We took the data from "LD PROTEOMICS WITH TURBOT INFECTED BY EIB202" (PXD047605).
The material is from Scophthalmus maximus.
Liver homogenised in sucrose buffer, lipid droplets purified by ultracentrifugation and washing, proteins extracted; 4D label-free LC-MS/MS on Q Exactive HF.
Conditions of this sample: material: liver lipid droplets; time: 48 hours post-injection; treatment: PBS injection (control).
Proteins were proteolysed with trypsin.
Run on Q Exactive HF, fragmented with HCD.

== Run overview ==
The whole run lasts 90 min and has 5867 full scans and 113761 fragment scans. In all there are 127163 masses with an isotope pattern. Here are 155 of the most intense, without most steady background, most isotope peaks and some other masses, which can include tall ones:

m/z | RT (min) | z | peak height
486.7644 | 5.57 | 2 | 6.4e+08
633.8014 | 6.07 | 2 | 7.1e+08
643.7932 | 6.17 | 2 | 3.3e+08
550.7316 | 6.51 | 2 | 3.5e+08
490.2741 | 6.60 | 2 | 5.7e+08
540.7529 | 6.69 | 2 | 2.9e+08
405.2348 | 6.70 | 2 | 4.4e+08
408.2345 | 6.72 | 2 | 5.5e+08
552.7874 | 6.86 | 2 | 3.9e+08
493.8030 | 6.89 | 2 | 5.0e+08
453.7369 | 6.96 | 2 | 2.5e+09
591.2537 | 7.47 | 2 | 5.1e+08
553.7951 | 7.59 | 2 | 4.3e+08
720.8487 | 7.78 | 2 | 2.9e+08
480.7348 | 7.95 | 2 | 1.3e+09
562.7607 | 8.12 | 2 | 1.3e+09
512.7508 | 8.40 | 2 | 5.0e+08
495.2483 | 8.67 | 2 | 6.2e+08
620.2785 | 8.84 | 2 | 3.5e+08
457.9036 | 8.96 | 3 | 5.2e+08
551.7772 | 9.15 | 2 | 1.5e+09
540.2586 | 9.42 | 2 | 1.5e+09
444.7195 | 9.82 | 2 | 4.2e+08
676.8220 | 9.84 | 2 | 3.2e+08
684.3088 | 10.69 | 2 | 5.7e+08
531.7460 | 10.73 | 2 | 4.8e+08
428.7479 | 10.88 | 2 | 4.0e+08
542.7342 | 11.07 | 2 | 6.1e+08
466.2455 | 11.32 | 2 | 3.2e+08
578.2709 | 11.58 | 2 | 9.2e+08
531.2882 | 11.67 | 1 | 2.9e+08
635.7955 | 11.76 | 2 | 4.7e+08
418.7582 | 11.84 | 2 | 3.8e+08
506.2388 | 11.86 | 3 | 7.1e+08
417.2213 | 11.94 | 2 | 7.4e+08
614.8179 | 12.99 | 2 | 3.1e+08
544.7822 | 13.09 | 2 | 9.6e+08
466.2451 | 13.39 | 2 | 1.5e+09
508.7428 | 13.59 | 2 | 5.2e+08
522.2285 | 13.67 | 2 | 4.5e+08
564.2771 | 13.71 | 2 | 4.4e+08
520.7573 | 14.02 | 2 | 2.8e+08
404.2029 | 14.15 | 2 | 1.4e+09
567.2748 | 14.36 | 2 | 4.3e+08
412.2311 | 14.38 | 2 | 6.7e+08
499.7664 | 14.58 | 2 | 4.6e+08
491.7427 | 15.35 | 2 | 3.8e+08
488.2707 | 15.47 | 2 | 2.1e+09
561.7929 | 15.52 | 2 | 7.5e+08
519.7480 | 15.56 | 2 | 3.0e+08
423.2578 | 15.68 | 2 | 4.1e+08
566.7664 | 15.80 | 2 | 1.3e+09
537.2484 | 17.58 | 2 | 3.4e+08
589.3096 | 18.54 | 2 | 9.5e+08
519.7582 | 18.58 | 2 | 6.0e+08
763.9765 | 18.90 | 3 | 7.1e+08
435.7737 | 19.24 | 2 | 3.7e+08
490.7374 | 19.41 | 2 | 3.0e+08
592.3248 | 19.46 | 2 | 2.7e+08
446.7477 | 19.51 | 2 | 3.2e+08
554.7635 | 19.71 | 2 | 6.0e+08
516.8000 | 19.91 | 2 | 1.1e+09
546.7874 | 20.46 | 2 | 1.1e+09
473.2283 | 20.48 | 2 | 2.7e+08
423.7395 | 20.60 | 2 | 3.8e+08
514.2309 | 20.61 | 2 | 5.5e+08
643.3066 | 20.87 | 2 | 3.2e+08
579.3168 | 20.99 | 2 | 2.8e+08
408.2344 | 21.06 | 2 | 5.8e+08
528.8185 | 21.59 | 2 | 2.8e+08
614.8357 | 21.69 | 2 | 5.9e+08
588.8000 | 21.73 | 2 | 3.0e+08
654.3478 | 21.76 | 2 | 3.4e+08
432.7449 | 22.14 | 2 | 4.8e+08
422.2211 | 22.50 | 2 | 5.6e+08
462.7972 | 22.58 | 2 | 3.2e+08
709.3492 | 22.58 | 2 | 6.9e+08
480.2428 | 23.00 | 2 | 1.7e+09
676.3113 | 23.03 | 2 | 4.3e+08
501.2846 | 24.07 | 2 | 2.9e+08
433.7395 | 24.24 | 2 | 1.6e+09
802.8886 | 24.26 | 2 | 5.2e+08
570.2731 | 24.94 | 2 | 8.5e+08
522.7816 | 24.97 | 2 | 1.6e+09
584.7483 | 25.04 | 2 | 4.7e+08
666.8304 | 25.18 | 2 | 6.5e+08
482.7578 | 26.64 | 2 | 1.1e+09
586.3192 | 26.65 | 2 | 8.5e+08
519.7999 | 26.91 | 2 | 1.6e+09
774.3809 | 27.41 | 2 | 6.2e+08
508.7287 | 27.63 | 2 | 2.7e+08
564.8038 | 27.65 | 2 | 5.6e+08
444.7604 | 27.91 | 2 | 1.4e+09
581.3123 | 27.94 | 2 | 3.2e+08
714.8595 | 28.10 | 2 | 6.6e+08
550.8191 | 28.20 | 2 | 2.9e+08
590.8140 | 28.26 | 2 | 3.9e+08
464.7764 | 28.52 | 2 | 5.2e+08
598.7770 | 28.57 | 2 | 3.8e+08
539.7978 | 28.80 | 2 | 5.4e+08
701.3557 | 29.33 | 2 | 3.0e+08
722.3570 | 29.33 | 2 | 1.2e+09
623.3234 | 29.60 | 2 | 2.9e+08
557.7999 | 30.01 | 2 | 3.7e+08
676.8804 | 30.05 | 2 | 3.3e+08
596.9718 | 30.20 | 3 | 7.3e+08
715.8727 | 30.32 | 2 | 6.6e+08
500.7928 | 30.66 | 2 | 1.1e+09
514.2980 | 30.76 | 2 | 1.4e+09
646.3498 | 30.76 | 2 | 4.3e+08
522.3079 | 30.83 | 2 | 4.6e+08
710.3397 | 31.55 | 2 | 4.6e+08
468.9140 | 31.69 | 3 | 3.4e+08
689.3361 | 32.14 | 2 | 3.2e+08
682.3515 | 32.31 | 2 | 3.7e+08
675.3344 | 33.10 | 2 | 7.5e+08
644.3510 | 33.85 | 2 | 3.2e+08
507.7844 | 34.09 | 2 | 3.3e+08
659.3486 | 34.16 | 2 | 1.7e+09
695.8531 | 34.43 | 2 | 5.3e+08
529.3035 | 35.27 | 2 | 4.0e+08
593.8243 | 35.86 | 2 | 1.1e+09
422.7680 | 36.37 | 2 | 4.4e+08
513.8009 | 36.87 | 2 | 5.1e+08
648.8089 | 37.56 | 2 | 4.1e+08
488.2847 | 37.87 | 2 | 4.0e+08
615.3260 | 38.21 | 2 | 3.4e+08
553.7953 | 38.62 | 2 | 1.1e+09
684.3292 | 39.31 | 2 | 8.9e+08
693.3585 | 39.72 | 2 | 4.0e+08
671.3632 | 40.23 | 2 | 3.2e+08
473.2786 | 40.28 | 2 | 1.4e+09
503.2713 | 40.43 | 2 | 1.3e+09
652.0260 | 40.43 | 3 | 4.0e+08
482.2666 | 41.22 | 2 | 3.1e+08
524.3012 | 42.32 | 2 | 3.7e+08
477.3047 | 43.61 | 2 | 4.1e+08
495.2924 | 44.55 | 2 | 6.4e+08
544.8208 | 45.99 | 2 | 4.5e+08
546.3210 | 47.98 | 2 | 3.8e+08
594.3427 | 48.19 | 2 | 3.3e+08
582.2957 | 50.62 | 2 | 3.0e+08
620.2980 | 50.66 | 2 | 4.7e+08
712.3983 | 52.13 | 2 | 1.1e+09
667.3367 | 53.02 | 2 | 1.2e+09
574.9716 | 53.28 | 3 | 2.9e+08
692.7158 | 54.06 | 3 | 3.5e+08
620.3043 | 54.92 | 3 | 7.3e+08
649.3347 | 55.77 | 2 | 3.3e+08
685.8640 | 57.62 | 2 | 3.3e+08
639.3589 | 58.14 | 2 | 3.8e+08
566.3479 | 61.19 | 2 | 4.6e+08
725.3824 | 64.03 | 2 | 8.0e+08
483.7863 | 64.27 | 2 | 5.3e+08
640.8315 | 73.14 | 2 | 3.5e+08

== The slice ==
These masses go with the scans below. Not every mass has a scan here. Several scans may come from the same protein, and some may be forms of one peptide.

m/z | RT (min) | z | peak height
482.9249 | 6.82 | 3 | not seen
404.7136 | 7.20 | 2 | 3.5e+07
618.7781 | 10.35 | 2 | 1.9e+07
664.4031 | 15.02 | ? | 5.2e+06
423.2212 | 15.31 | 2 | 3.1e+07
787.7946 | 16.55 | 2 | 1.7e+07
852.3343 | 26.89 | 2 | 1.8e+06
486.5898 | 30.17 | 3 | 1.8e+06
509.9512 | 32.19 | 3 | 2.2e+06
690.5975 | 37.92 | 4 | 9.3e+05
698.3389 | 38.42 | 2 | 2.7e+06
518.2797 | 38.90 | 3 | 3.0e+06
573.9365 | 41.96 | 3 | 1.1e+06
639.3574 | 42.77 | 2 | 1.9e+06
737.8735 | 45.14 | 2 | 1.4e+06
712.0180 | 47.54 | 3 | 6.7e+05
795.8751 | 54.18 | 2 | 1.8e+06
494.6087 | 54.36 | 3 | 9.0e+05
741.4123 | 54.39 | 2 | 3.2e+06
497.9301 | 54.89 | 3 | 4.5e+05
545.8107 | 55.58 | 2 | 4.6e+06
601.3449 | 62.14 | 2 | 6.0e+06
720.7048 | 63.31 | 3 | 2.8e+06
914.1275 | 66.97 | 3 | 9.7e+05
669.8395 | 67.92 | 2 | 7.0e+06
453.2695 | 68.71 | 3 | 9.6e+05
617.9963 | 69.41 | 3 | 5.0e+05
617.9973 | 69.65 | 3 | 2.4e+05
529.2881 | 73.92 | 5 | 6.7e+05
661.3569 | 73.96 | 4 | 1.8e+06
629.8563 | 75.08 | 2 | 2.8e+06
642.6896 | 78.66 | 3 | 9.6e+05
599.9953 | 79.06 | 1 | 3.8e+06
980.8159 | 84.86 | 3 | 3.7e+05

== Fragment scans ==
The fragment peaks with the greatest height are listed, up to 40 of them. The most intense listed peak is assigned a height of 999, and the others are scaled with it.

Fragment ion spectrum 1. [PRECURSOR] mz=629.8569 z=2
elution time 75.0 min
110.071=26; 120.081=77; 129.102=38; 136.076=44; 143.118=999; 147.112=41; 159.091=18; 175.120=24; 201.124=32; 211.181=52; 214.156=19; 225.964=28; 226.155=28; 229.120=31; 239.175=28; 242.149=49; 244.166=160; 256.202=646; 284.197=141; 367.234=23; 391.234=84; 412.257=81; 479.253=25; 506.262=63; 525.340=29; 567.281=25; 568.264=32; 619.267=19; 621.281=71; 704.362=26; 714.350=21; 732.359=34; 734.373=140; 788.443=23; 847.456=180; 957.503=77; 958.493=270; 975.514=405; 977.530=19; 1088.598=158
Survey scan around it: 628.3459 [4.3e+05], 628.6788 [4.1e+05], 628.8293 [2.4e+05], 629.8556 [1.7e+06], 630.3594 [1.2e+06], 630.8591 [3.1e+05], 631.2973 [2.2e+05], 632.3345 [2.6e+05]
Putative IDs:
- [+57.0215]-IIQLLDDFPK - 60%
Marked peaks: 120.081 = imm(F) | 129.102 = y1-H2O | 143.118 = a1 | 147.112 = y1 | 201.124 = internal LD-CO | 214.156 = internal IQ-CO | 226.155 = y2-H2O | 229.120 = internal LD | 242.149 = internal IQ | 244.166 = y2 | 256.202 = a2 | 284.197 = b2 | 391.234 = y3 | 412.257 = b3 | 479.253 = y8-H2O++ | 506.262 = y4 | 525.340 = b4 | 734.373 = y6 | 847.456 = y7 | 957.503 = y8-H2O | 958.493 = y8-NH3 | 975.514 = y8 | 1088.598 = y9

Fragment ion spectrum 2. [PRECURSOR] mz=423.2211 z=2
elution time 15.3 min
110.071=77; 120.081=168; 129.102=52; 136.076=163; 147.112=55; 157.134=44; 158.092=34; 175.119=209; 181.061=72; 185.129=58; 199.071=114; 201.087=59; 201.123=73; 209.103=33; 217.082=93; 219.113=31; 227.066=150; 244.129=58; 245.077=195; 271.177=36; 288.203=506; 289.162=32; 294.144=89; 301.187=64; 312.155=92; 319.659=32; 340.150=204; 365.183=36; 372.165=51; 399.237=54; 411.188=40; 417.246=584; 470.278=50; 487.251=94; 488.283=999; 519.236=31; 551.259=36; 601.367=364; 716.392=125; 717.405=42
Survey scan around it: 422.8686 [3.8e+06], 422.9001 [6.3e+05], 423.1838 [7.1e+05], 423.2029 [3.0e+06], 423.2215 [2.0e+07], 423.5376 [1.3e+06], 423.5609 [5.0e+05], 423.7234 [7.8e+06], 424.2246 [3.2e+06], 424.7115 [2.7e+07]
Putative IDs:
- EDLAEIR - 99%
Marked peaks: 157.134 = internal LA-CO | 158.092 = y1-NH3 | 175.119 = y1 | 185.129 = internal LA | 201.087 = internal AE | 217.082 = a2 | 227.066 = b2-H2O | 245.077 = b2 | 271.177 = y2-NH3 | 288.203 = y2 | 301.187 = y5++ | 340.150 = b3-H2O | 399.237 = y3-H2O | 411.188 = b4-H2O | 417.246 = y3 | 488.283 = y4 | 601.367 = y5 | 716.392 = y6

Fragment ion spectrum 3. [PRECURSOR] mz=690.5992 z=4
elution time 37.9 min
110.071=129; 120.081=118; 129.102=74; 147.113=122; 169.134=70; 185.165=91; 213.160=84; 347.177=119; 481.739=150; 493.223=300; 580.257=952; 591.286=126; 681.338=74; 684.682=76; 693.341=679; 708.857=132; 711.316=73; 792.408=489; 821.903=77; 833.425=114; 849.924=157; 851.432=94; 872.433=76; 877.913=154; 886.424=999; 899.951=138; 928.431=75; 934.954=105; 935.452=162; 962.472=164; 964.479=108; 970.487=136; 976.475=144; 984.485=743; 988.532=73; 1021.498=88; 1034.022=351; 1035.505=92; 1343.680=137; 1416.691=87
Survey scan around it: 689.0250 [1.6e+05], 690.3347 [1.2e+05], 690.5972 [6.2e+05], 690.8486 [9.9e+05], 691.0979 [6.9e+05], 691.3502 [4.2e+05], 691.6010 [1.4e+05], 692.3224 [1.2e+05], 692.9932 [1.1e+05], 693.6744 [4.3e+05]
Putative IDs:
- LPGHAGSVNEVAFHPEEPVVLSGSSDK - 90%
Marked peaks: 110.071 = imm(H) | 120.081 = imm(F) | 129.102 = y1-H2O | 147.113 = y1 | 185.165 = internal VL-CO | 213.160 = internal VL | 347.177 = y7++ | 481.739 = b10++ | 493.223 = y5 | 580.257 = y6 | 591.286 = b17+++ | 693.341 = y7 | 708.857 = b14++ | 792.408 = y8 | 821.903 = b16++ | 833.425 = b9 | 849.924 = y16++ | 877.913 = b17-NH3++ | 886.424 = b17++ | 934.954 = b18++ | 935.452 = b18++ 13C | 962.472 = b10 | 984.485 = b19++ | 988.532 = y10 | 1034.022 = b20++ | 1343.680 = y13 | 1416.691 = b14

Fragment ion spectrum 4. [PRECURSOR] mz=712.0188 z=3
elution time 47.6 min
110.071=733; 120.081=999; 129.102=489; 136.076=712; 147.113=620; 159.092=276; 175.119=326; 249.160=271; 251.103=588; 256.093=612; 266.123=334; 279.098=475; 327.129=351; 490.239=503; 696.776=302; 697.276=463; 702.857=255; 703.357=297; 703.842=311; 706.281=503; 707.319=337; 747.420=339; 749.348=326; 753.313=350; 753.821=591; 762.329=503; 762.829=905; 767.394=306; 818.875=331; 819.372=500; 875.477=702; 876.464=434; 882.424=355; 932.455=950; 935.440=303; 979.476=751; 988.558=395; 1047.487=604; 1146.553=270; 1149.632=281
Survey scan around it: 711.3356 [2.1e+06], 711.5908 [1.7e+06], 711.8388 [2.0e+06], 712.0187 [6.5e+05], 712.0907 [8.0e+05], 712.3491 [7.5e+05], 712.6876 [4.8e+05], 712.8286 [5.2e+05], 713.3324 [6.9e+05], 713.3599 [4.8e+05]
Putative IDs:
- [+42.0106]-SGSAGGM[+15.9949]NNAQLIQQM[+15.9949]ALLR - 60%
Marked peaks: 175.119 = y1 | 256.093 = b3-H2O | 327.129 = b4-H2O | 747.420 = y6 | 875.477 = y7 | 988.558 = y8

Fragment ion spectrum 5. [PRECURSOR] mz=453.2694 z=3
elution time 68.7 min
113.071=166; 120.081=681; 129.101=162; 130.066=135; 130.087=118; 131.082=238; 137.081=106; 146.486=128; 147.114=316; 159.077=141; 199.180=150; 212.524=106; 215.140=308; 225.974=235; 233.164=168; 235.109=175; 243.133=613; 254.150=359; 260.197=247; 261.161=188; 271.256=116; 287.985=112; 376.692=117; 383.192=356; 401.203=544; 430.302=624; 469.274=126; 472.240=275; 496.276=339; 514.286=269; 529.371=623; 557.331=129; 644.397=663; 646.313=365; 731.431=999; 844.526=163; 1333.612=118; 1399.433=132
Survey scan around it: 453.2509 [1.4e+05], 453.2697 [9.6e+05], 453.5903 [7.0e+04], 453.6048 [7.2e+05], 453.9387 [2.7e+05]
Putative IDs:
- GTIEILSDVGLIK - 99%
Marked peaks: 129.101 = y1-H2O | 130.087 = y1-NH3 | 131.082 = a2 | 147.114 = y1 | 159.077 = b2 | 215.140 = internal TI | 243.133 = internal IE | 254.150 = b3-H2O | 260.197 = y2 | 383.192 = b4-H2O | 401.203 = b4 | 430.302 = y4 | 496.276 = b5-H2O | 514.286 = b5 | 529.371 = y5 | 644.397 = y6 | 731.431 = y7

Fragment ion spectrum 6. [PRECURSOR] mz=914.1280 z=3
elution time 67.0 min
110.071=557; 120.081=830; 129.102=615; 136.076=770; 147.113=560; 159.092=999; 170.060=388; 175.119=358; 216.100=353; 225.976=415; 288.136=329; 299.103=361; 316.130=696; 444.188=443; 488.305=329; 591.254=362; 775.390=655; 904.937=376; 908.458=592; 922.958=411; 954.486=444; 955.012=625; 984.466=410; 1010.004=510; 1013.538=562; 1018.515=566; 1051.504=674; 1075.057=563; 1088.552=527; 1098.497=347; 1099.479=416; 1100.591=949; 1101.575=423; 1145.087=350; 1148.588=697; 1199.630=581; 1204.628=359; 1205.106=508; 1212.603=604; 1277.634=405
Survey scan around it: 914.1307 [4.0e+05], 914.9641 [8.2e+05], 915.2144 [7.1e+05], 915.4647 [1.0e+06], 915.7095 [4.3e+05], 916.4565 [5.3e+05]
Putative IDs:
- WEQFIQSENQHLVSPEALDLLDK selected as M+1 - 90%
Marked peaks: 110.071 = imm(H) | 120.081 = imm(F) | 129.102 = y1-H2O | 147.113 = y1 | 159.092 = imm(W) | 288.136 = a2 | 316.130 = b2 | 444.188 = b3 | 488.305 = y4 | 591.254 = b4 | 954.486 = y17++ | 1010.004 = y18-NH3++ | 1013.538 = y9 | 1018.515 = y18++ | 1075.057 = y19++ | 1100.591 = y10 | 1148.588 = y20++ | 1199.630 = y11 | 1212.603 = y21++

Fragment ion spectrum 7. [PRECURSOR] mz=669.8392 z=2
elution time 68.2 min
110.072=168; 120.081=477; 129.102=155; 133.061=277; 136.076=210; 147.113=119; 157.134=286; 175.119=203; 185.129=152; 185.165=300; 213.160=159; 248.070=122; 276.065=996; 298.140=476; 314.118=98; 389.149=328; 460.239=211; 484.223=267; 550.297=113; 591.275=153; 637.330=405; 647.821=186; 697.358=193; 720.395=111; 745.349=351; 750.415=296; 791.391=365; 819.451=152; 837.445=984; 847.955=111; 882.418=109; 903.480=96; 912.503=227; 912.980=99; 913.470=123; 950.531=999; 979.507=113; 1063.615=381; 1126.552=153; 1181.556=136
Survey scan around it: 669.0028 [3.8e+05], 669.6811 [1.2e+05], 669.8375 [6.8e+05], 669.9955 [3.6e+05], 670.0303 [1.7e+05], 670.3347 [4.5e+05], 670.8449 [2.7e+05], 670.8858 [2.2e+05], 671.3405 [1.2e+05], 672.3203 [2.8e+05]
Putative IDs:
- DC[+57.0215]ILSISEFVR - 99%
Marked peaks: 120.081 = imm(F) | 175.119 = y1 | 248.070 = a2 | 276.065 = b2 | 389.149 = b3 | 484.223 = b4-H2O | 550.297 = y4 | 637.330 = y5 | 750.415 = y6 | 837.445 = y7 | 950.531 = y8 | 1063.615 = y9

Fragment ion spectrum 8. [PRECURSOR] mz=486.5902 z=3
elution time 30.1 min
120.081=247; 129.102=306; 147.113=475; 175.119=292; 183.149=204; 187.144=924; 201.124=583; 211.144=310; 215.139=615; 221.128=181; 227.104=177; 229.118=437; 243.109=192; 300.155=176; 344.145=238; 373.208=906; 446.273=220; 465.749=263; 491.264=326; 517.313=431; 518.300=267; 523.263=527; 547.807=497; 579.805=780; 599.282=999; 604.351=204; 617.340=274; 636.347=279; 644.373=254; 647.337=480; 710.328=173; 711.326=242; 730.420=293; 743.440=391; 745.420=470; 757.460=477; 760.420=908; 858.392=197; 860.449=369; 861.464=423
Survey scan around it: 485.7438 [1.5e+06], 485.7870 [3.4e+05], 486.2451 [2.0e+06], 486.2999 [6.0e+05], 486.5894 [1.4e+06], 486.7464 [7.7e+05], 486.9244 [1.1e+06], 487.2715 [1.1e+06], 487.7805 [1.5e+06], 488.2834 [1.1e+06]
Putative IDs:
- ADILDNALM[+15.9949]RPGR - 99%
Marked peaks: 175.119 = y1 | 300.155 = b3 | 373.208 = y6++ | 465.749 = y8++ | 491.264 = y9-CH4SO++ | 523.263 = y9++ | 547.807 = y10-CH4SO++ | 579.805 = y10++ | 604.351 = y11-CH4SO++ | 636.347 = y11++ | 745.420 = y6

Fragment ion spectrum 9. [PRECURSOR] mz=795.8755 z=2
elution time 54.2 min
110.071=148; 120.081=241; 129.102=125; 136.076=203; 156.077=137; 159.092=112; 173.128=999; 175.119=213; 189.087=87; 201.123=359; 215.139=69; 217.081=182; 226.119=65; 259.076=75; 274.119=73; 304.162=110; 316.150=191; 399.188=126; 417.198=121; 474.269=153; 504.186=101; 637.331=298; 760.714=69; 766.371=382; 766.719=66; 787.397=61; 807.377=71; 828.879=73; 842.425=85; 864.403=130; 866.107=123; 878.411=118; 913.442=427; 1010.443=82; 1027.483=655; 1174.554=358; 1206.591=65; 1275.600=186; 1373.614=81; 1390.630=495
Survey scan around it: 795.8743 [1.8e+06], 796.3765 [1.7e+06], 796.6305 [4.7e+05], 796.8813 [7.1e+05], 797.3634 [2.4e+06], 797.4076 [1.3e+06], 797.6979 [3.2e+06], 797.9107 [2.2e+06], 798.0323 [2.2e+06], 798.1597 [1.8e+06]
Putative IDs:
- SIDTFNFEYAVER - 99%
Marked peaks: 120.081 = imm(F) | 136.076 = imm(Y) | 173.128 = a2 | 175.119 = y1 | 189.087 = internal DT-CO | 201.123 = b2 | 217.081 = internal DT | 304.162 = y2 | 316.150 = b3 | 399.188 = b4-H2O | 417.198 = b4 | 474.269 = y4 | 637.331 = y5 | 766.371 = y6 | 913.442 = y7 | 1027.483 = y8 | 1174.554 = y9 | 1275.600 = y10 | 1390.630 = y11

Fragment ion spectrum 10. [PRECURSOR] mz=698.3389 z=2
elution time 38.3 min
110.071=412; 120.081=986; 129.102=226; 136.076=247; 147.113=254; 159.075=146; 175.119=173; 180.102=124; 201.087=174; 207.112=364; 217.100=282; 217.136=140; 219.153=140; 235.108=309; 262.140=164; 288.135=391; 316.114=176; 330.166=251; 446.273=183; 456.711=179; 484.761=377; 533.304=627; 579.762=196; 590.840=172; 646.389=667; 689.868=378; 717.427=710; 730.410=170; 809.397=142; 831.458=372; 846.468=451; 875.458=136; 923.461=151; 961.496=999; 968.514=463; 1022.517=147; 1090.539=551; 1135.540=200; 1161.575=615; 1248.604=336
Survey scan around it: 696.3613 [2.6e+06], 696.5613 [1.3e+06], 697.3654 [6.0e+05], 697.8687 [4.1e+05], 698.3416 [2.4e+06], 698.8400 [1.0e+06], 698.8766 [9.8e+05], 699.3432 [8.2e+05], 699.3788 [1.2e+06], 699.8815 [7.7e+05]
Putative IDs:
- FSAEDEALSSIAR - 99%
Marked peaks: 120.081 = imm(F) | 159.075 = internal SA | 175.119 = y1 | 201.087 = internal AE | 207.112 = a2 | 217.100 = b2-H2O | 235.108 = b2 | 288.135 = b3-H2O | 316.114 = internal AED | 446.273 = y4 | 533.304 = y5 | 646.389 = y6 | 717.427 = y7 | 846.468 = y8 | 961.496 = y9 | 1090.539 = y10 | 1161.575 = y11 | 1248.604 = y12

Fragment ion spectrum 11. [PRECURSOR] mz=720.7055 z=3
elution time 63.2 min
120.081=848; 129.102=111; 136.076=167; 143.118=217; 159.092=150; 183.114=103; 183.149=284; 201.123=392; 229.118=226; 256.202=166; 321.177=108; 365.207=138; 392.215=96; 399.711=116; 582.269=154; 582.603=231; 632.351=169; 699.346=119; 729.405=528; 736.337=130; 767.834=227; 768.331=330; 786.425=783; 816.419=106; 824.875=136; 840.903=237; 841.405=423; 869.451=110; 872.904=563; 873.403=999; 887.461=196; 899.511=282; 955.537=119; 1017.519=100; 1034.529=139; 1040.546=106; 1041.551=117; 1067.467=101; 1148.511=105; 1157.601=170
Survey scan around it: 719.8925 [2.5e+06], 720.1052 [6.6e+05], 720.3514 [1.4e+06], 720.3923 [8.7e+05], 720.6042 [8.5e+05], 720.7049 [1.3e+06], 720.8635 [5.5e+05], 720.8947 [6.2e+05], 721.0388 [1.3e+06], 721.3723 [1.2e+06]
Putative IDs:
- EVVNYDDIEALLGPPPHGPK - 90%
Marked peaks: 129.102 = y1-H2O | 136.076 = imm(Y) | 201.123 = a2 | 229.118 = b2 | 365.207 = y7++ | 632.351 = y6 | 729.405 = y7 | 786.425 = y8 | 899.511 = y9 | 1148.511 = b10

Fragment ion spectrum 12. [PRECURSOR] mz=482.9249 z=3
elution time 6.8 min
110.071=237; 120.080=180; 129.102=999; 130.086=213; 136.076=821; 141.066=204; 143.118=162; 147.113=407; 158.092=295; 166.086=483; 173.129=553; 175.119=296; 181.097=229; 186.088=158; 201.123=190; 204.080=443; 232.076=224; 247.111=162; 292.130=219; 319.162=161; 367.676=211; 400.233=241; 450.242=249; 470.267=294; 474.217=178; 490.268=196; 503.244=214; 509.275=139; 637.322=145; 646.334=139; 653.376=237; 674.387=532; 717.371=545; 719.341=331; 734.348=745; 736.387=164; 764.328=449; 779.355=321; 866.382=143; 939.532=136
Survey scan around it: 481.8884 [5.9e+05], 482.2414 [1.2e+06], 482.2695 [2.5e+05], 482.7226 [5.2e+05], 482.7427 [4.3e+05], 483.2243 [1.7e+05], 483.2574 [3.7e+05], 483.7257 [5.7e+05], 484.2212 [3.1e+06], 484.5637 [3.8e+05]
Putative IDs: not identified

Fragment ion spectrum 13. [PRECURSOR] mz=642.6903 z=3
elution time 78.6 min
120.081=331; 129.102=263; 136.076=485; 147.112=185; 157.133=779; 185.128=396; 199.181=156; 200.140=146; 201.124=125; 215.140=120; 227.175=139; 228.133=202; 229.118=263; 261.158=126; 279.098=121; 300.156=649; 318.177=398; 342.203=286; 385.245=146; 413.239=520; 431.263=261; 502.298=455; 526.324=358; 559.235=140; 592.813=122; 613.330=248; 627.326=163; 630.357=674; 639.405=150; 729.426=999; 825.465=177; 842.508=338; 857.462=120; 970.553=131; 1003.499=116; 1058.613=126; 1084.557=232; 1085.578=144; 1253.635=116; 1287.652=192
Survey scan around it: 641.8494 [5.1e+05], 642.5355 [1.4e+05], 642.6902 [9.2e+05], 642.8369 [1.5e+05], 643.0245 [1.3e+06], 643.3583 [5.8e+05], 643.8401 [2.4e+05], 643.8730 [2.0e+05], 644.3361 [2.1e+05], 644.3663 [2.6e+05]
Putative IDs:
- AIDLLLDSDQIVQALGNK - 99%
Marked peaks: 129.102 = y1-H2O | 147.112 = y1 | 157.133 = a2 | 185.128 = b2 | 199.181 = internal LL-CO | 200.140 = internal VQ-CO | 201.124 = internal ID-CO | 227.175 = internal LL | 228.133 = internal VQ | 229.118 = internal ID | 261.158 = y2 | 300.156 = b3 | 318.177 = y3 | 342.203 = internal IDL | 385.245 = a4 | 413.239 = b4 | 431.263 = y4 | 502.298 = y5 | 526.324 = b5 | 613.330 = y6-NH3 | 630.357 = y6 | 639.405 = b6 | 729.426 = y7 | 842.508 = y8 | 1084.557 = b10 | 1287.652 = y12

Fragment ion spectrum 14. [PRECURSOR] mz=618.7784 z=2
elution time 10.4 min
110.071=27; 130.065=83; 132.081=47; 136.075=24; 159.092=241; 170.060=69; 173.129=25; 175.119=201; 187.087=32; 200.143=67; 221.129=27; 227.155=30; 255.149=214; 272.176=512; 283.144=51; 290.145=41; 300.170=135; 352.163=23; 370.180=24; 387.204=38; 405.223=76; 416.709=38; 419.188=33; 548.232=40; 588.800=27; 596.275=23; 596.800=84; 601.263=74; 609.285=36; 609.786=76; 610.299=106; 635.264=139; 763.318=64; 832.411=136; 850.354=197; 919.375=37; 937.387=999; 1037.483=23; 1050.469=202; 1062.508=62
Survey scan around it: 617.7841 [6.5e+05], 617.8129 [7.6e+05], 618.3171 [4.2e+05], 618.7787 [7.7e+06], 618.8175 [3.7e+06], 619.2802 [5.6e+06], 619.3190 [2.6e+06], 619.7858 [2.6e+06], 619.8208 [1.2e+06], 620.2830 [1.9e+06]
Putative IDs:
- WLSSQSEEDR - 99%
Marked peaks: 159.092 = imm(W) | 175.119 = y1 | 272.176 = a2 | 290.145 = y2 | 300.170 = b2 | 387.204 = b3 | 419.188 = y3 | 548.232 = y4 | 635.264 = y5 | 763.318 = y6 | 850.354 = y7 | 919.375 = y8-H2O | 937.387 = y8 | 1050.469 = y9

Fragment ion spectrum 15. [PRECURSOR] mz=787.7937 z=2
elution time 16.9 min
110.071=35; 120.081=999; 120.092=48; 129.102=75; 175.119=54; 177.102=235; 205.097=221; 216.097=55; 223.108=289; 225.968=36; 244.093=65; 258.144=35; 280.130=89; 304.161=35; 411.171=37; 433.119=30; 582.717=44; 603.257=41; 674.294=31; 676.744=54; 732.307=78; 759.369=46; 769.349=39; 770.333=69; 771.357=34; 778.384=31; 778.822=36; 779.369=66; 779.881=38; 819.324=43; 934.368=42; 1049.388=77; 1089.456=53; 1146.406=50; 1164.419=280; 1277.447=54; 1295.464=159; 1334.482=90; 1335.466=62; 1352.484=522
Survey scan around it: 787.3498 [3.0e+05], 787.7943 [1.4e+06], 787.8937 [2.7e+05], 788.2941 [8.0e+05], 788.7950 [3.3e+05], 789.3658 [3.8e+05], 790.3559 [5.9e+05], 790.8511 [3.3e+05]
Putative IDs:
- KEESEESDDDMGFG - 99%
Marked peaks: 120.081 = imm(F) | 205.097 = y2-H2O | 223.108 = y2 | 258.144 = b2 | 280.130 = y3 | 411.171 = y4 | 433.119 = internal SDDD | 582.717 = b10++ | 603.257 = b5 | 676.744 = b12++ | 732.307 = b6 | 819.324 = b7 | 934.368 = b8 | 1049.388 = b9 | 1146.406 = b10-H2O | 1164.419 = b10 | 1277.447 = b11-H2O | 1295.464 = b11 | 1334.482 = b12-H2O | 1335.466 = b12-NH3 | 1352.484 = b12

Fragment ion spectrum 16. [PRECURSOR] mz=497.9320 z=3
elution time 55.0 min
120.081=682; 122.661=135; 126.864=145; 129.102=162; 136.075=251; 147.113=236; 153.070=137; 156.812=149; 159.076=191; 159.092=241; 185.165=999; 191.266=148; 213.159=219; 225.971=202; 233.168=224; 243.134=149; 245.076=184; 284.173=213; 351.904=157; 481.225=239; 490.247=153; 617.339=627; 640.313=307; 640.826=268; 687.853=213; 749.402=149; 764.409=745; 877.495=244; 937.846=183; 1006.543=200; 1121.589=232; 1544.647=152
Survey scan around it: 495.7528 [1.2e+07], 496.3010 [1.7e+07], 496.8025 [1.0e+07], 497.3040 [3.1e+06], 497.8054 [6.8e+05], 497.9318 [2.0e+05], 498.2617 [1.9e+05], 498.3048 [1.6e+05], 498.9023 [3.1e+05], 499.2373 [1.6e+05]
Putative IDs:
- VLGTDELFGYLHK - 99%
Marked peaks: 120.081 = imm(F) | 129.102 = y1-H2O | 136.075 = imm(Y) | 147.113 = y1 | 159.076 = internal GT | 185.165 = a2 | 213.159 = b2 | 243.134 = internal EL | 245.076 = internal DE | 284.173 = y2 | 617.339 = y5 | 640.313 = y11++ | 687.853 = y12-H2O++ | 764.409 = y6 | 877.495 = y7 | 1006.543 = y8

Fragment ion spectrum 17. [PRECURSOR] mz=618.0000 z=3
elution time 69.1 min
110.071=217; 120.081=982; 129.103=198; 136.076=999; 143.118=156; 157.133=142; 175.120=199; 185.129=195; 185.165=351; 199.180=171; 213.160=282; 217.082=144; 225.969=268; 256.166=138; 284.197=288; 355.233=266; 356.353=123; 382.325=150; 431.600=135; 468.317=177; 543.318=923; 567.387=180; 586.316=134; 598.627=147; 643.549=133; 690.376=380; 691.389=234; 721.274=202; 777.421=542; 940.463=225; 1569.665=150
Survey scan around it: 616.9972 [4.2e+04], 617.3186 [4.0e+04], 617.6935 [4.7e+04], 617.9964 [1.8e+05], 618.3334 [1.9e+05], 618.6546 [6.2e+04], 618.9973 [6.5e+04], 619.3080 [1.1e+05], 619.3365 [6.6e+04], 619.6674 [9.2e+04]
Putative IDs:
- VLAIAVETDYSFPLADK - 90%
Marked peaks: 120.081 = imm(F) | 129.103 = y1-H2O | 136.076 = imm(Y) | 157.133 = internal LA-CO | 185.129 = internal LA | 185.165 = a2 | 213.160 = b2 | 217.082 = internal TD | 256.166 = internal AIA | 284.197 = b3 | 355.233 = internal AIAV | 468.317 = b5 | 543.318 = y5 | 567.387 = b6 | 690.376 = y6 | 777.421 = y7 | 940.463 = y8

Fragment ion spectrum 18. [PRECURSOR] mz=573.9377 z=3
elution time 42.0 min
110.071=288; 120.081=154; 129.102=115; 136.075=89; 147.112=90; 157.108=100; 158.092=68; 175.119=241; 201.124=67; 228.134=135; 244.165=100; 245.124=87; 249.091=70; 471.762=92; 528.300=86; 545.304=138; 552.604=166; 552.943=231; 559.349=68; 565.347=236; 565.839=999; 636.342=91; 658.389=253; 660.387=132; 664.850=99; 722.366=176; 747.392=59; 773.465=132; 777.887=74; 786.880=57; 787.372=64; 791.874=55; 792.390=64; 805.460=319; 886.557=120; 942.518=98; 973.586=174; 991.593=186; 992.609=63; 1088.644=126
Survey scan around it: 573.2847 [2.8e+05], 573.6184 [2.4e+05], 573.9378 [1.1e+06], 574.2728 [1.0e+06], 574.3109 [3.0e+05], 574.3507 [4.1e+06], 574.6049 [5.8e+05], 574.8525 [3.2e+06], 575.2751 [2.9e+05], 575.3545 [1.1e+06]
Putative IDs:
- M[+15.9949]EN[+0.9840]GTDLHFIELQR - 99%
Marked peaks: 110.071 = imm(H) | 120.081 = imm(F) | 157.108 = y1-H2O | 158.092 = y1-NH3 | 175.119 = y1 | 249.091 = a2 | 471.762 = y7++ | 528.300 = y8++ | 545.304 = y4 | 552.604 = precursor-CH4SO+++ | 552.943 = precursor-CH4SO+++ 13C | 636.342 = y10++ | 658.389 = y5 | 664.850 = y11++ | 722.366 = y12++ | 777.887 = y13-H2O++ | 786.880 = y13++ | 805.460 = y6 | 942.518 = y7

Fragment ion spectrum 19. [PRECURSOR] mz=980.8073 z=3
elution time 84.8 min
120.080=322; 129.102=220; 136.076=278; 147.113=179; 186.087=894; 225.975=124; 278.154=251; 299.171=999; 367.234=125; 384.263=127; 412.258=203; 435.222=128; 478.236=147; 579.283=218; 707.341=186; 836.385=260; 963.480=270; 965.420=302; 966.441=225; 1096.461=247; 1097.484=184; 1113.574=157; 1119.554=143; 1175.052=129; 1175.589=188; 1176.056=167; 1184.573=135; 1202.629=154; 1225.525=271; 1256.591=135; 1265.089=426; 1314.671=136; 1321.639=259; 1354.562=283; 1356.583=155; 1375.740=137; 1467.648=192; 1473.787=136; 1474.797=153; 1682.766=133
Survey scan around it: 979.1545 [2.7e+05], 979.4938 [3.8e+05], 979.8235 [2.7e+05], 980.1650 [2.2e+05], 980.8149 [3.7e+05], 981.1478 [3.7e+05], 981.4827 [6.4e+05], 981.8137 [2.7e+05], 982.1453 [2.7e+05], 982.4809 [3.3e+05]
Putative IDs:
- ANLIYQVDTLKDVIEEMEEQTAEMK - 90%
Marked peaks: 129.102 = y1-H2O | 136.076 = imm(Y) | 147.113 = y1 | 186.087 = b2 | 278.154 = y2 | 299.171 = b3 | 384.263 = a4 | 412.258 = b4 | 478.236 = y4 | 579.283 = y5 | 707.341 = y6 | 836.385 = y7 | 965.420 = y8 | 1096.461 = y9 | 1113.574 = b10-H2O | 1175.052 = y20-NH3++ | 1225.525 = y10 | 1256.591 = y21-NH3++ | 1265.089 = y21++ | 1321.639 = y22++ | 1354.562 = y11 | 1467.648 = y12 | 1473.787 = b13 | 1474.797 = b13 13C

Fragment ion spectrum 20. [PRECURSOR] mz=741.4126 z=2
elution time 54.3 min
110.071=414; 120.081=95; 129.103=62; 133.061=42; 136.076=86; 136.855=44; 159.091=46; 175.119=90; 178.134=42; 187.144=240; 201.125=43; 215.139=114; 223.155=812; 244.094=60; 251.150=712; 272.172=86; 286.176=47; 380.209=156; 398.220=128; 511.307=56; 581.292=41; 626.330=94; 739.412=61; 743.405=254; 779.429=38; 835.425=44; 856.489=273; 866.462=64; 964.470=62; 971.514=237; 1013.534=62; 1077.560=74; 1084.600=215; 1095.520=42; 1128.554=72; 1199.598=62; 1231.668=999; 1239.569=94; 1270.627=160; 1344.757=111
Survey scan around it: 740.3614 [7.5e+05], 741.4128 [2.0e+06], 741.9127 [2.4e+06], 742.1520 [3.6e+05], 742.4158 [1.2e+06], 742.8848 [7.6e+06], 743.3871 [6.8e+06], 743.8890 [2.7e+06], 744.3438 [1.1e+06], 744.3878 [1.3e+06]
Putative IDs:
- HIFIDLPTLQER - 99%
Marked peaks: 110.071 = imm(H) | 120.081 = imm(F) | 175.119 = y1 | 187.144 = internal TL-CO | 215.139 = internal TL | 223.155 = a2 | 251.150 = b2 | 380.209 = b3-H2O | 398.220 = b3 | 511.307 = b4 | 626.330 = b5 | 739.412 = b6 | 743.405 = y6 | 856.489 = y7 | 971.514 = y8 | 1084.600 = y9 | 1231.668 = y10 | 1344.757 = y11

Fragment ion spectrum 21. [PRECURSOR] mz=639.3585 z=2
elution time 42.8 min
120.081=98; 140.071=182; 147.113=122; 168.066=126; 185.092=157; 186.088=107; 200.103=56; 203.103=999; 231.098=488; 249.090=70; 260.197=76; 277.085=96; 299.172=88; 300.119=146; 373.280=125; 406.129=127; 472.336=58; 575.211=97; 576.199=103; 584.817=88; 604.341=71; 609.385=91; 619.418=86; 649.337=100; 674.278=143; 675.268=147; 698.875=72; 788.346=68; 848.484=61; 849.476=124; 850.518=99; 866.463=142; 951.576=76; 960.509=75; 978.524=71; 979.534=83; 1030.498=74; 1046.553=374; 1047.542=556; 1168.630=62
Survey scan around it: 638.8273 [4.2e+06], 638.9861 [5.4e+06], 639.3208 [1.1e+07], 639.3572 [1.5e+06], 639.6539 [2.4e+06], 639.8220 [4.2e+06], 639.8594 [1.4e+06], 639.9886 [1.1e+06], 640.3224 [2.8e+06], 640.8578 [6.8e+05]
Relative to scan 19, the neutral mass is about 1662.70 Da lighter. Shared peaks include that scan's b2, b3 and y1.
Putative IDs:
- ANLIYQVDTLK - 90%
Marked peaks: 147.113 = y1 | 186.088 = b2 | 260.197 = y2 | 299.172 = b3 | 866.463 = y7
Probably co-isolated: M[+15.9949]EEIVEGC[+57.0215]TGALHILAR (3+), giving 277.085 = b2 | 406.129 = b3 | 609.385 = y5 | 951.576 = y9 | 1168.630 = y11

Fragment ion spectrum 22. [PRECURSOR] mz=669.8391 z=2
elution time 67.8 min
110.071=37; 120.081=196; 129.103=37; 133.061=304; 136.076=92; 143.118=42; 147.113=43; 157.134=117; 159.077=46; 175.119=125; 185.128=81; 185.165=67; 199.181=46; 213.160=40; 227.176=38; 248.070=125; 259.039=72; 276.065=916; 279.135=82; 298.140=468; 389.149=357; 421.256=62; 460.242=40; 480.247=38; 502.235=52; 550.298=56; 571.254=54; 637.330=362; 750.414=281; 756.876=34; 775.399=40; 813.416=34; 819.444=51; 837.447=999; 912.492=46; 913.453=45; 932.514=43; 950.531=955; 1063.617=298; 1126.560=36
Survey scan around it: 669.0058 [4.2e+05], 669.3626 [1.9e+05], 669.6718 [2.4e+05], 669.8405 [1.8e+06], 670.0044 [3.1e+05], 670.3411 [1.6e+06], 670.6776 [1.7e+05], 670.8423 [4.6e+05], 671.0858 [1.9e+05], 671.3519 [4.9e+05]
The same precursor as scan 7 and at about the same time. Recurring here: that scan's b3, y1, y4, y5, y6, y7, y8 and y9.
Putative IDs:
- DC[+57.0215]ILSISEFVR - 99%
Marked peaks: 120.081 = imm(F) | 175.119 = y1 | 199.181 = internal IL-CO | 227.176 = internal IL | 248.070 = a2 | 276.065 = b2 | 389.149 = b3 | 421.256 = y3 | 502.235 = b4 | 550.298 = y4 | 571.254 = b5-H2O | 637.330 = y5 | 750.414 = y6 | 819.444 = y7-H2O | 837.447 = y7 | 932.514 = y8-H2O | 950.531 = y8 | 1063.617 = y9

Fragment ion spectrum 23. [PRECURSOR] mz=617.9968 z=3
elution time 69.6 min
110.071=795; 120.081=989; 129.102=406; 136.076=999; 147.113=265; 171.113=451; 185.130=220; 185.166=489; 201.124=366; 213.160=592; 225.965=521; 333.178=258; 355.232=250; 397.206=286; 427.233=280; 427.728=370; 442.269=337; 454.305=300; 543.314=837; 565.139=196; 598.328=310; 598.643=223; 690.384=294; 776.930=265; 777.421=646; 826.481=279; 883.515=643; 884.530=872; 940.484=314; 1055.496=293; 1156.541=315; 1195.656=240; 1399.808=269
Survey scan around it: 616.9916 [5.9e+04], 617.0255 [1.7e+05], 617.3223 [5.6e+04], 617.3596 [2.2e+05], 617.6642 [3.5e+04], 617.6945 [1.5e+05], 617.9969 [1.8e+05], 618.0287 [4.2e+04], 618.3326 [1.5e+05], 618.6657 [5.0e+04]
The same precursor as scan 17 and at about the same time. The peaks in common include that scan's b2, y5, y6, y7 and y8.
Putative IDs:
- VLAIAVETDYSFPLADK - 99%
Marked peaks: 120.081 = imm(F) | 129.102 = y1-H2O | 136.076 = imm(Y) | 147.113 = y1 | 171.113 = internal AV | 185.130 = internal LA | 185.166 = a2 | 213.160 = b2 | 333.178 = y3 | 355.232 = internal AIAV | 397.206 = internal PLAD | 543.314 = y5 | 690.384 = y6 | 777.421 = y7 | 940.484 = y8 | 1055.496 = y9 | 1156.541 = y10

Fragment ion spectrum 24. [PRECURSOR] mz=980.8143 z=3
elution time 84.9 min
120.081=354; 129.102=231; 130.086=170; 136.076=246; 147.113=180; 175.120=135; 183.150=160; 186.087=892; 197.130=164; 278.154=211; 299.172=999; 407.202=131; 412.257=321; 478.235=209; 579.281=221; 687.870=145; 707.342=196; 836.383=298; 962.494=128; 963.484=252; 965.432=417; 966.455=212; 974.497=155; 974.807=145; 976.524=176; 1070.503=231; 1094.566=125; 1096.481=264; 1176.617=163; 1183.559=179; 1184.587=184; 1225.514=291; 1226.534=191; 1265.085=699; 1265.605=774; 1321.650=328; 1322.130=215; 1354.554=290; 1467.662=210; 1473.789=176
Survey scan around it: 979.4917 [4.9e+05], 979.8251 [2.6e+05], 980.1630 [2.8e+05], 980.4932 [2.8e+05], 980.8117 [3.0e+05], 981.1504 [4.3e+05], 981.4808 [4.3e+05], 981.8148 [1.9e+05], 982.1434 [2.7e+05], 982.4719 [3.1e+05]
The same precursor as scan 19 and at about the same time. Recurring here: that scan's y7, y8, y9, y10, y11, y12, y21++ and y22++.
Putative IDs:
- ANLIYQVDTLKDVIEEMEEQTAEMK - 99%
Marked peaks: 129.102 = y1-H2O | 130.086 = y1-NH3 | 136.076 = imm(Y) | 147.113 = y1 | 186.087 = b2 | 278.154 = y2 | 299.172 = b3 | 407.202 = y3 | 412.257 = b4 | 478.235 = y4 | 579.281 = y5 | 687.870 = b12++ | 707.342 = y6 | 836.383 = y7 | 965.432 = y8 | 974.807 = precursor-H2O+++ | 1096.481 = y9 | 1183.559 = y20++ | 1225.514 = y10 | 1265.085 = y21++ | 1321.650 = y22++ | 1354.554 = y11 | 1467.662 = y12 | 1473.789 = b13

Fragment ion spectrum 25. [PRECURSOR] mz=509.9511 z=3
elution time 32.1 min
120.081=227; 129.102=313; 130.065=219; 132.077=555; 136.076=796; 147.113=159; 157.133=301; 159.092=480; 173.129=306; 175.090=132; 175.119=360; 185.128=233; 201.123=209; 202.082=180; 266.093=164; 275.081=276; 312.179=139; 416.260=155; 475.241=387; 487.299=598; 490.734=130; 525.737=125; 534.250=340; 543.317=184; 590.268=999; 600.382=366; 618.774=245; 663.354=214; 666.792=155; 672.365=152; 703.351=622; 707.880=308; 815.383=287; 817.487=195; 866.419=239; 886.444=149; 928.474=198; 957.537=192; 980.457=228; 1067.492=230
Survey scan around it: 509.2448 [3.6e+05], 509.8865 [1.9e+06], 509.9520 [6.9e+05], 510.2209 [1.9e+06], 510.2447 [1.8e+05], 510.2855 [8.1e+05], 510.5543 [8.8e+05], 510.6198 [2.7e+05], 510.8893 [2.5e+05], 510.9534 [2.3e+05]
Putative IDs:
- LAEEKDELLAQIR - 99%
Marked peaks: 157.133 = a2 | 175.119 = y1 | 185.128 = b2 | 416.260 = y3 | 487.299 = y4 | 543.317 = y9++ | 600.382 = y5 | 663.354 = y11-H2O++ | 672.365 = y11++ | 707.880 = y12++ | 815.383 = b7 | 957.537 = y8
Probably co-isolated: NC[+57.0215]WSNYLDYHR (3+), giving 275.081 = b2 | 312.179 = y2 | 475.241 = y3 | 590.268 = y4 | 703.351 = y5 | 866.419 = y6 | 980.457 = y7 | 1067.492 = y8

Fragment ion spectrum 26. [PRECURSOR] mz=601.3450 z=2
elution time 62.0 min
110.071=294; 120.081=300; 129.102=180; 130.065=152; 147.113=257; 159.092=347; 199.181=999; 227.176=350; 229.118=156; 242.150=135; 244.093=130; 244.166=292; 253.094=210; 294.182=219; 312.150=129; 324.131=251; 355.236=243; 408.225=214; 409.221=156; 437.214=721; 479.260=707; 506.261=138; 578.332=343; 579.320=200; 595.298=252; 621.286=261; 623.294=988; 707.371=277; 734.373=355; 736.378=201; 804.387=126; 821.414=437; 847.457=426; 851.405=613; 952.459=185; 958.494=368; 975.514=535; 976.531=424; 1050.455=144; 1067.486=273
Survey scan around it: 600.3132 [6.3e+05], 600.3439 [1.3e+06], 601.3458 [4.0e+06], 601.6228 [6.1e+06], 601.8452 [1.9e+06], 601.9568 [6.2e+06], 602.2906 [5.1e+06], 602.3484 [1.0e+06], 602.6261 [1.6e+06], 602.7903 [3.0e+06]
Putative IDs:
- IIQLLDDFPK - 99%
Marked peaks: 120.081 = imm(F) | 129.102 = y1-H2O | 147.113 = y1 | 199.181 = a2 | 227.176 = b2 | 229.118 = internal LD | 242.150 = internal IQ | 244.166 = y2 | 355.236 = b3 | 479.260 = y8-H2O++ | 506.261 = y4 | 621.286 = y5 | 734.373 = y6 | 847.457 = y7 | 958.494 = y8-NH3 | 975.514 = y8
Probably co-isolated: HDALWIDMNEVANFK (3+), giving 253.094 = b2 | 294.182 = y2 | 324.131 = b3 | 408.225 = y3 | 437.214 = b4 | 578.332 = y5 | 623.294 = b5 | 707.371 = y6 | 736.378 = b6 | 821.414 = y7 | 851.405 = b7 | 952.459 = y8 | 1067.486 = y9

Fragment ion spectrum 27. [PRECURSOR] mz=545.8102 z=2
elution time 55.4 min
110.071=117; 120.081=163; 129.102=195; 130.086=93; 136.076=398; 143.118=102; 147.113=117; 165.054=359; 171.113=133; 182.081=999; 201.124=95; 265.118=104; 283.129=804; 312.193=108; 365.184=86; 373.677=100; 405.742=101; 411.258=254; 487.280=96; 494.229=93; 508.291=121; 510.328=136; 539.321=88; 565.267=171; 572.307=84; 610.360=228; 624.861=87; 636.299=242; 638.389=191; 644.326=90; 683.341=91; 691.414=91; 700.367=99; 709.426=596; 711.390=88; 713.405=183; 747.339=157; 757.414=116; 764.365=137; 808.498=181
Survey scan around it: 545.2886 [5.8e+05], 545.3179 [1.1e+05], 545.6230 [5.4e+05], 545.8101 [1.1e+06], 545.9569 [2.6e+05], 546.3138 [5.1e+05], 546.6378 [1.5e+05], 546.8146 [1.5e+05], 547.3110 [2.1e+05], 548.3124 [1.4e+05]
Putative IDs: no reliable match
Seems to contain ions of: VAGSVTELIQAAEAM[+15.9949]K (3+), giving 147.113 = y1 | 171.113 = b2 | 365.184 = y3 | 494.229 = y4 | 565.267 = y5 | 636.299 = y6 | 644.326 = b7 | 757.414 = b8 | 764.365 = y7

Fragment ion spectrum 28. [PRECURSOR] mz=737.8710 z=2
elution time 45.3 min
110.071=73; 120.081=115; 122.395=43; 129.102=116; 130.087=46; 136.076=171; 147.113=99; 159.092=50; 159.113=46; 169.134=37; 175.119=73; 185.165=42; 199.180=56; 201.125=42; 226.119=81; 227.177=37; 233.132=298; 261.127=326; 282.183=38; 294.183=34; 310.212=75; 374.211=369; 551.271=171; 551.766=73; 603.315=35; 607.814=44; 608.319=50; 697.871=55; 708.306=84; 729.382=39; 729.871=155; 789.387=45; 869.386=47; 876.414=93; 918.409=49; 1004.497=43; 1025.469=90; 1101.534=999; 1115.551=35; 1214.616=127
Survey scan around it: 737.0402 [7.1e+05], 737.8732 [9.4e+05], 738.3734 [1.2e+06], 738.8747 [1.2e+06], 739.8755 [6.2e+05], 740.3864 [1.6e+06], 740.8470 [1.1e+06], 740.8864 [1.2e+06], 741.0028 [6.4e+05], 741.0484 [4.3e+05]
Putative IDs:
- M[+15.9949]ILPQSWVEAER - 99%
Marked peaks: 159.092 = imm(W) | 175.119 = y1 | 199.180 = internal IL-CO | 226.119 = internal PQ | 227.177 = internal IL | 233.132 = a2 | 261.127 = b2 | 310.212 = b3-CH4SO | 374.211 = b3 | 551.271 = y9++ | 603.315 = y5 | 607.814 = y10++ | 608.319 = y10++ 13C | 789.387 = y6 | 876.414 = y7 | 1101.534 = y9 | 1214.616 = y10

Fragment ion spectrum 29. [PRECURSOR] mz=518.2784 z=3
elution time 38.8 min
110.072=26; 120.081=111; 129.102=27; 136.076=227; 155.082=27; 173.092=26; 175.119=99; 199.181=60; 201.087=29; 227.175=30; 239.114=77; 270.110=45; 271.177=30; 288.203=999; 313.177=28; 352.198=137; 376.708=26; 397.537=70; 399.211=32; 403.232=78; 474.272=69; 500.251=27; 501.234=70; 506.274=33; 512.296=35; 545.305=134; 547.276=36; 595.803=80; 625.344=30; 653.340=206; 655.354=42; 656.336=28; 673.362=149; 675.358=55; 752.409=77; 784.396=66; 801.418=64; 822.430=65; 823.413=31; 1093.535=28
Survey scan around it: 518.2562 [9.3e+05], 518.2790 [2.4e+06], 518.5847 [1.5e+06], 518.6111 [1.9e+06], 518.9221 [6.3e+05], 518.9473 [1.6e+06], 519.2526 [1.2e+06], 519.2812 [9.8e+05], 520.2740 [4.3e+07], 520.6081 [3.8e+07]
Putative IDs:
- THLPGFVQQAADLR - 99%
Marked peaks: 110.072 = imm(H) | 120.081 = imm(F) | 155.082 = internal PG | 175.119 = y1 | 239.114 = b2 | 271.177 = y2-NH3 | 288.203 = y2 | 352.198 = b3 | 376.708 = b7++ | 403.232 = y3 | 474.272 = y4 | 506.274 = b5 | 545.305 = y5 | 625.344 = a6 | 653.340 = b6 | 655.354 = y6-H2O | 656.336 = y6-NH3 | 673.362 = y6 | 752.409 = b7 | 784.396 = y7-NH3 | 801.418 = y7

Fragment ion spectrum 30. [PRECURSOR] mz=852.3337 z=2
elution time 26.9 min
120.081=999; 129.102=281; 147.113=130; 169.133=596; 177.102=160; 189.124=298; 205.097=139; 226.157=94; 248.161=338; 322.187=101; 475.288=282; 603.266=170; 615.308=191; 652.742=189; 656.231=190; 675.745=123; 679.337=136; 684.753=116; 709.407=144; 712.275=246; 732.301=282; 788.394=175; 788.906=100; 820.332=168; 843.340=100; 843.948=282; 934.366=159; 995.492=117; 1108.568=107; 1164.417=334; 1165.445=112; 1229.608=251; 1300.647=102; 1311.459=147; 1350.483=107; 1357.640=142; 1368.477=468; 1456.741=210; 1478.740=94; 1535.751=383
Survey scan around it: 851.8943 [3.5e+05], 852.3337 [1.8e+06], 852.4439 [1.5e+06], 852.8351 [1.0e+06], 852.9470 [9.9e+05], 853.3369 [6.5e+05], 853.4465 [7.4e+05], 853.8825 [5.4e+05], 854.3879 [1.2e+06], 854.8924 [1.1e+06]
Relative to scan 15, the neutral mass is about 129.08 Da heavier. The peaks in common include that scan's b5, b6, b8 and b10.
Putative IDs:
- KEESEESDDDM[+15.9949]GFGL - 99%
Marked peaks: 120.081 = imm(F) | 189.124 = y2 | 603.266 = b5 | 656.231 = b11++ | 675.745 = b12-H2O++ | 684.753 = b12++ | 732.301 = b6 | 820.332 = precursor-CH4SO++ | 843.340 = precursor-H2O++ | 934.366 = b8 | 1164.417 = b10 | 1311.459 = b11 | 1350.483 = b12-H2O | 1368.477 = b12

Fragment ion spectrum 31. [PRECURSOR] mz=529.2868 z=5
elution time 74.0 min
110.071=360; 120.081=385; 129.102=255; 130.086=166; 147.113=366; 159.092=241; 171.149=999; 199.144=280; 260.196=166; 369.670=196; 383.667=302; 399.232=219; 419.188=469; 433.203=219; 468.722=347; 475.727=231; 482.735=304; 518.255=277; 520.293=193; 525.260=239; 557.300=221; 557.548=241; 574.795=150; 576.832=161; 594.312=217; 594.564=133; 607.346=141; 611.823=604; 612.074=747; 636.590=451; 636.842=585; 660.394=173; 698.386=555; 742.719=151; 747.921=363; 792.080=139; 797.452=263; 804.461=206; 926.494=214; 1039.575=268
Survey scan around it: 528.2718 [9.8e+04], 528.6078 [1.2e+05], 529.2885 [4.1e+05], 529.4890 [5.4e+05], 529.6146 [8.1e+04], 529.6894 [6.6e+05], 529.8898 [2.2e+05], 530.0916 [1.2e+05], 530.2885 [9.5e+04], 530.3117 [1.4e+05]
Putative IDs:
- VVAFHESGHALVGWLLEHTEAVLK - 99%
Marked peaks: 110.071 = imm(H) | 120.081 = imm(F) | 129.102 = y1-H2O | 130.086 = y1-NH3 | 147.113 = y1 | 159.092 = imm(W) | 171.149 = a2 | 199.144 = b2 | 260.196 = y2 | 399.232 = y7++ | 482.735 = b9++ | 518.255 = b10++ | 520.293 = y9++ | 574.795 = b11++ | 576.832 = y10++ | 660.394 = y6 | 698.386 = y12++ | 747.921 = y13++ | 797.452 = y7 | 804.461 = y14++ | 926.494 = y8 | 1039.575 = y9

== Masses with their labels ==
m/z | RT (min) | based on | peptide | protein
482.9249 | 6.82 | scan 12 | not assigned | -
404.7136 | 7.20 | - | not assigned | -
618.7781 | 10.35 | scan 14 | WLSSQSEEDR | Uncharacterized protein (A0A2U9BW97)
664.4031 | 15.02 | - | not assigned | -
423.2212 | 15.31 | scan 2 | EDLAEIR | rplp0
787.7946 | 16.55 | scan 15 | KEESEESDDDMGFG | rplp0
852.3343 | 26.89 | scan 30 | KEESEESDDDM[+15.9949]GFGL | rplp0
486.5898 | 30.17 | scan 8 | ADILDNALM[+15.9949]RPGR | SPG7
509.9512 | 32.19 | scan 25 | LAEEKDELLAQIR | lrrfip2
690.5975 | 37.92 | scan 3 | LPGHAGSVNEVAFHPEEPVVLSGSSDK | Sodium/potassium-transporting ATPase subunit beta-1-interacting protein (A0A6A4RXD9)
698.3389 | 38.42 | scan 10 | FSAEDEALSSIAR | lrrfip2
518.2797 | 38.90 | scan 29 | THLPGFVQQAADLR | prdx5
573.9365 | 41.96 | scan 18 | M[+15.9949]EN[+0.9840]GTDLHFIELQR | lrrfip2
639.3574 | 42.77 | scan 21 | ANLIYQVDTLK | lrrfip2
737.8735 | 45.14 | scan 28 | M[+15.9949]ILPQSWVEAER | SPG7
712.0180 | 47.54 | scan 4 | [+42.0106]-SGSAGGM[+15.9949]NNAQLIQQM[+15.9949]ALLR (uncertain) | Uncharacterized protein (A0A2U9BW97), if the peptide is right
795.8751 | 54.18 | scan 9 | SIDTFNFEYAVER | SPG7
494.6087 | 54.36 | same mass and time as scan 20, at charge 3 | HIFIDLPTLQER | SPG7
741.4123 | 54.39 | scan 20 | HIFIDLPTLQER | SPG7
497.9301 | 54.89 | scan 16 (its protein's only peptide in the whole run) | VLGTDELFGYLHK | non-specific serine/threonine protein kinase (A0A2U9BB05) (rests on one peptide)
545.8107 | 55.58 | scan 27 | not assigned | -
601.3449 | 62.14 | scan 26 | IIQLLDDFPK | rplp0
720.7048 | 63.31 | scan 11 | EVVNYDDIEALLGPPPHGPK | SPG7
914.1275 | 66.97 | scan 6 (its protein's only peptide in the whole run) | WEQFIQSENQHLVSPEALDLLDK selected as M+1 | non-specific serine/threonine protein kinase (A0A2U9BB05) (rests on one peptide)
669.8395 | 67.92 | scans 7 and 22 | DC[+57.0215]ILSISEFVR | Uncharacterized protein (A0A2U9BW97)
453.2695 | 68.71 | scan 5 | GTIEILSDVGLIK | rplp0
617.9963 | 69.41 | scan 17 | VLAIAVETDYSFPLADK | rplp0
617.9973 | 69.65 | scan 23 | VLAIAVETDYSFPLADK | rplp0
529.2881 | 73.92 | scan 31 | VVAFHESGHALVGWLLEHTEAVLK | SPG7
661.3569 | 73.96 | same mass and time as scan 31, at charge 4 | VVAFHESGHALVGWLLEHTEAVLK | SPG7
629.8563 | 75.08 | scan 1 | [+57.0215]-IIQLLDDFPK (uncertain) | rplp0, if the peptide is right
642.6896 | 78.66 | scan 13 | AIDLLLDSDQIVQALGNK | prdx5
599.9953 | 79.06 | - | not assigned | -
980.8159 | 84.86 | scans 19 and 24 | ANLIYQVDTLKDVIEEMEEQTAEMK | lrrfip2

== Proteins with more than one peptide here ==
- Scans 2, 5, 15, 17, 23, 26 and 30: 6 peptides of 60S acidic ribosomal protein P0 (rplp0, A0A2U9BGN6). These scans cover residues 17-26, 93-99, 150-162, 248-264 and 299-313 of its 315 residues. Scan 1 may belong here too.
- Scans 6 and 16: 2 peptides of non-specific serine/threonine protein kinase (SMAX5B_003813, A0A2U9BB05). These scans cover residues 442-454 and 475-497 of its 540 residues.
- Scans 7, 14 and 22: 2 peptides of Uncharacterized protein (SMAX5B_015250, A0A2U9BW97). These scans cover residues 22-31 and 62-72 of its 105 residues. Scan 4 may belong here too.
- Scans 8, 9, 11, 20, 28 and 31: 6 peptides of Mitochondrial inner membrane m-AAA protease component paraplegin (SPG7, A0A2U9BBX3). These scans cover residues 471-483, 487-498, 552-564, 583-606, 748-767 and 769-780 of its 807 residues.
- Scans 10, 18, 19, 21, 24 and 25: 5 peptides of Leucine-rich repeat flightless-interacting protein 2 (lrrfip2, A0A8D3ALH1). These scans cover residues 17-29, 437-461, 616-628 and 654-667 of its 764 residues.
- Scans 13 and 29: 2 peptides of Peroxiredoxin-5, mitochondrial (prdx5, A0A8D3CFR4). These scans cover residues 413-426 and 470-487 of its 525 residues.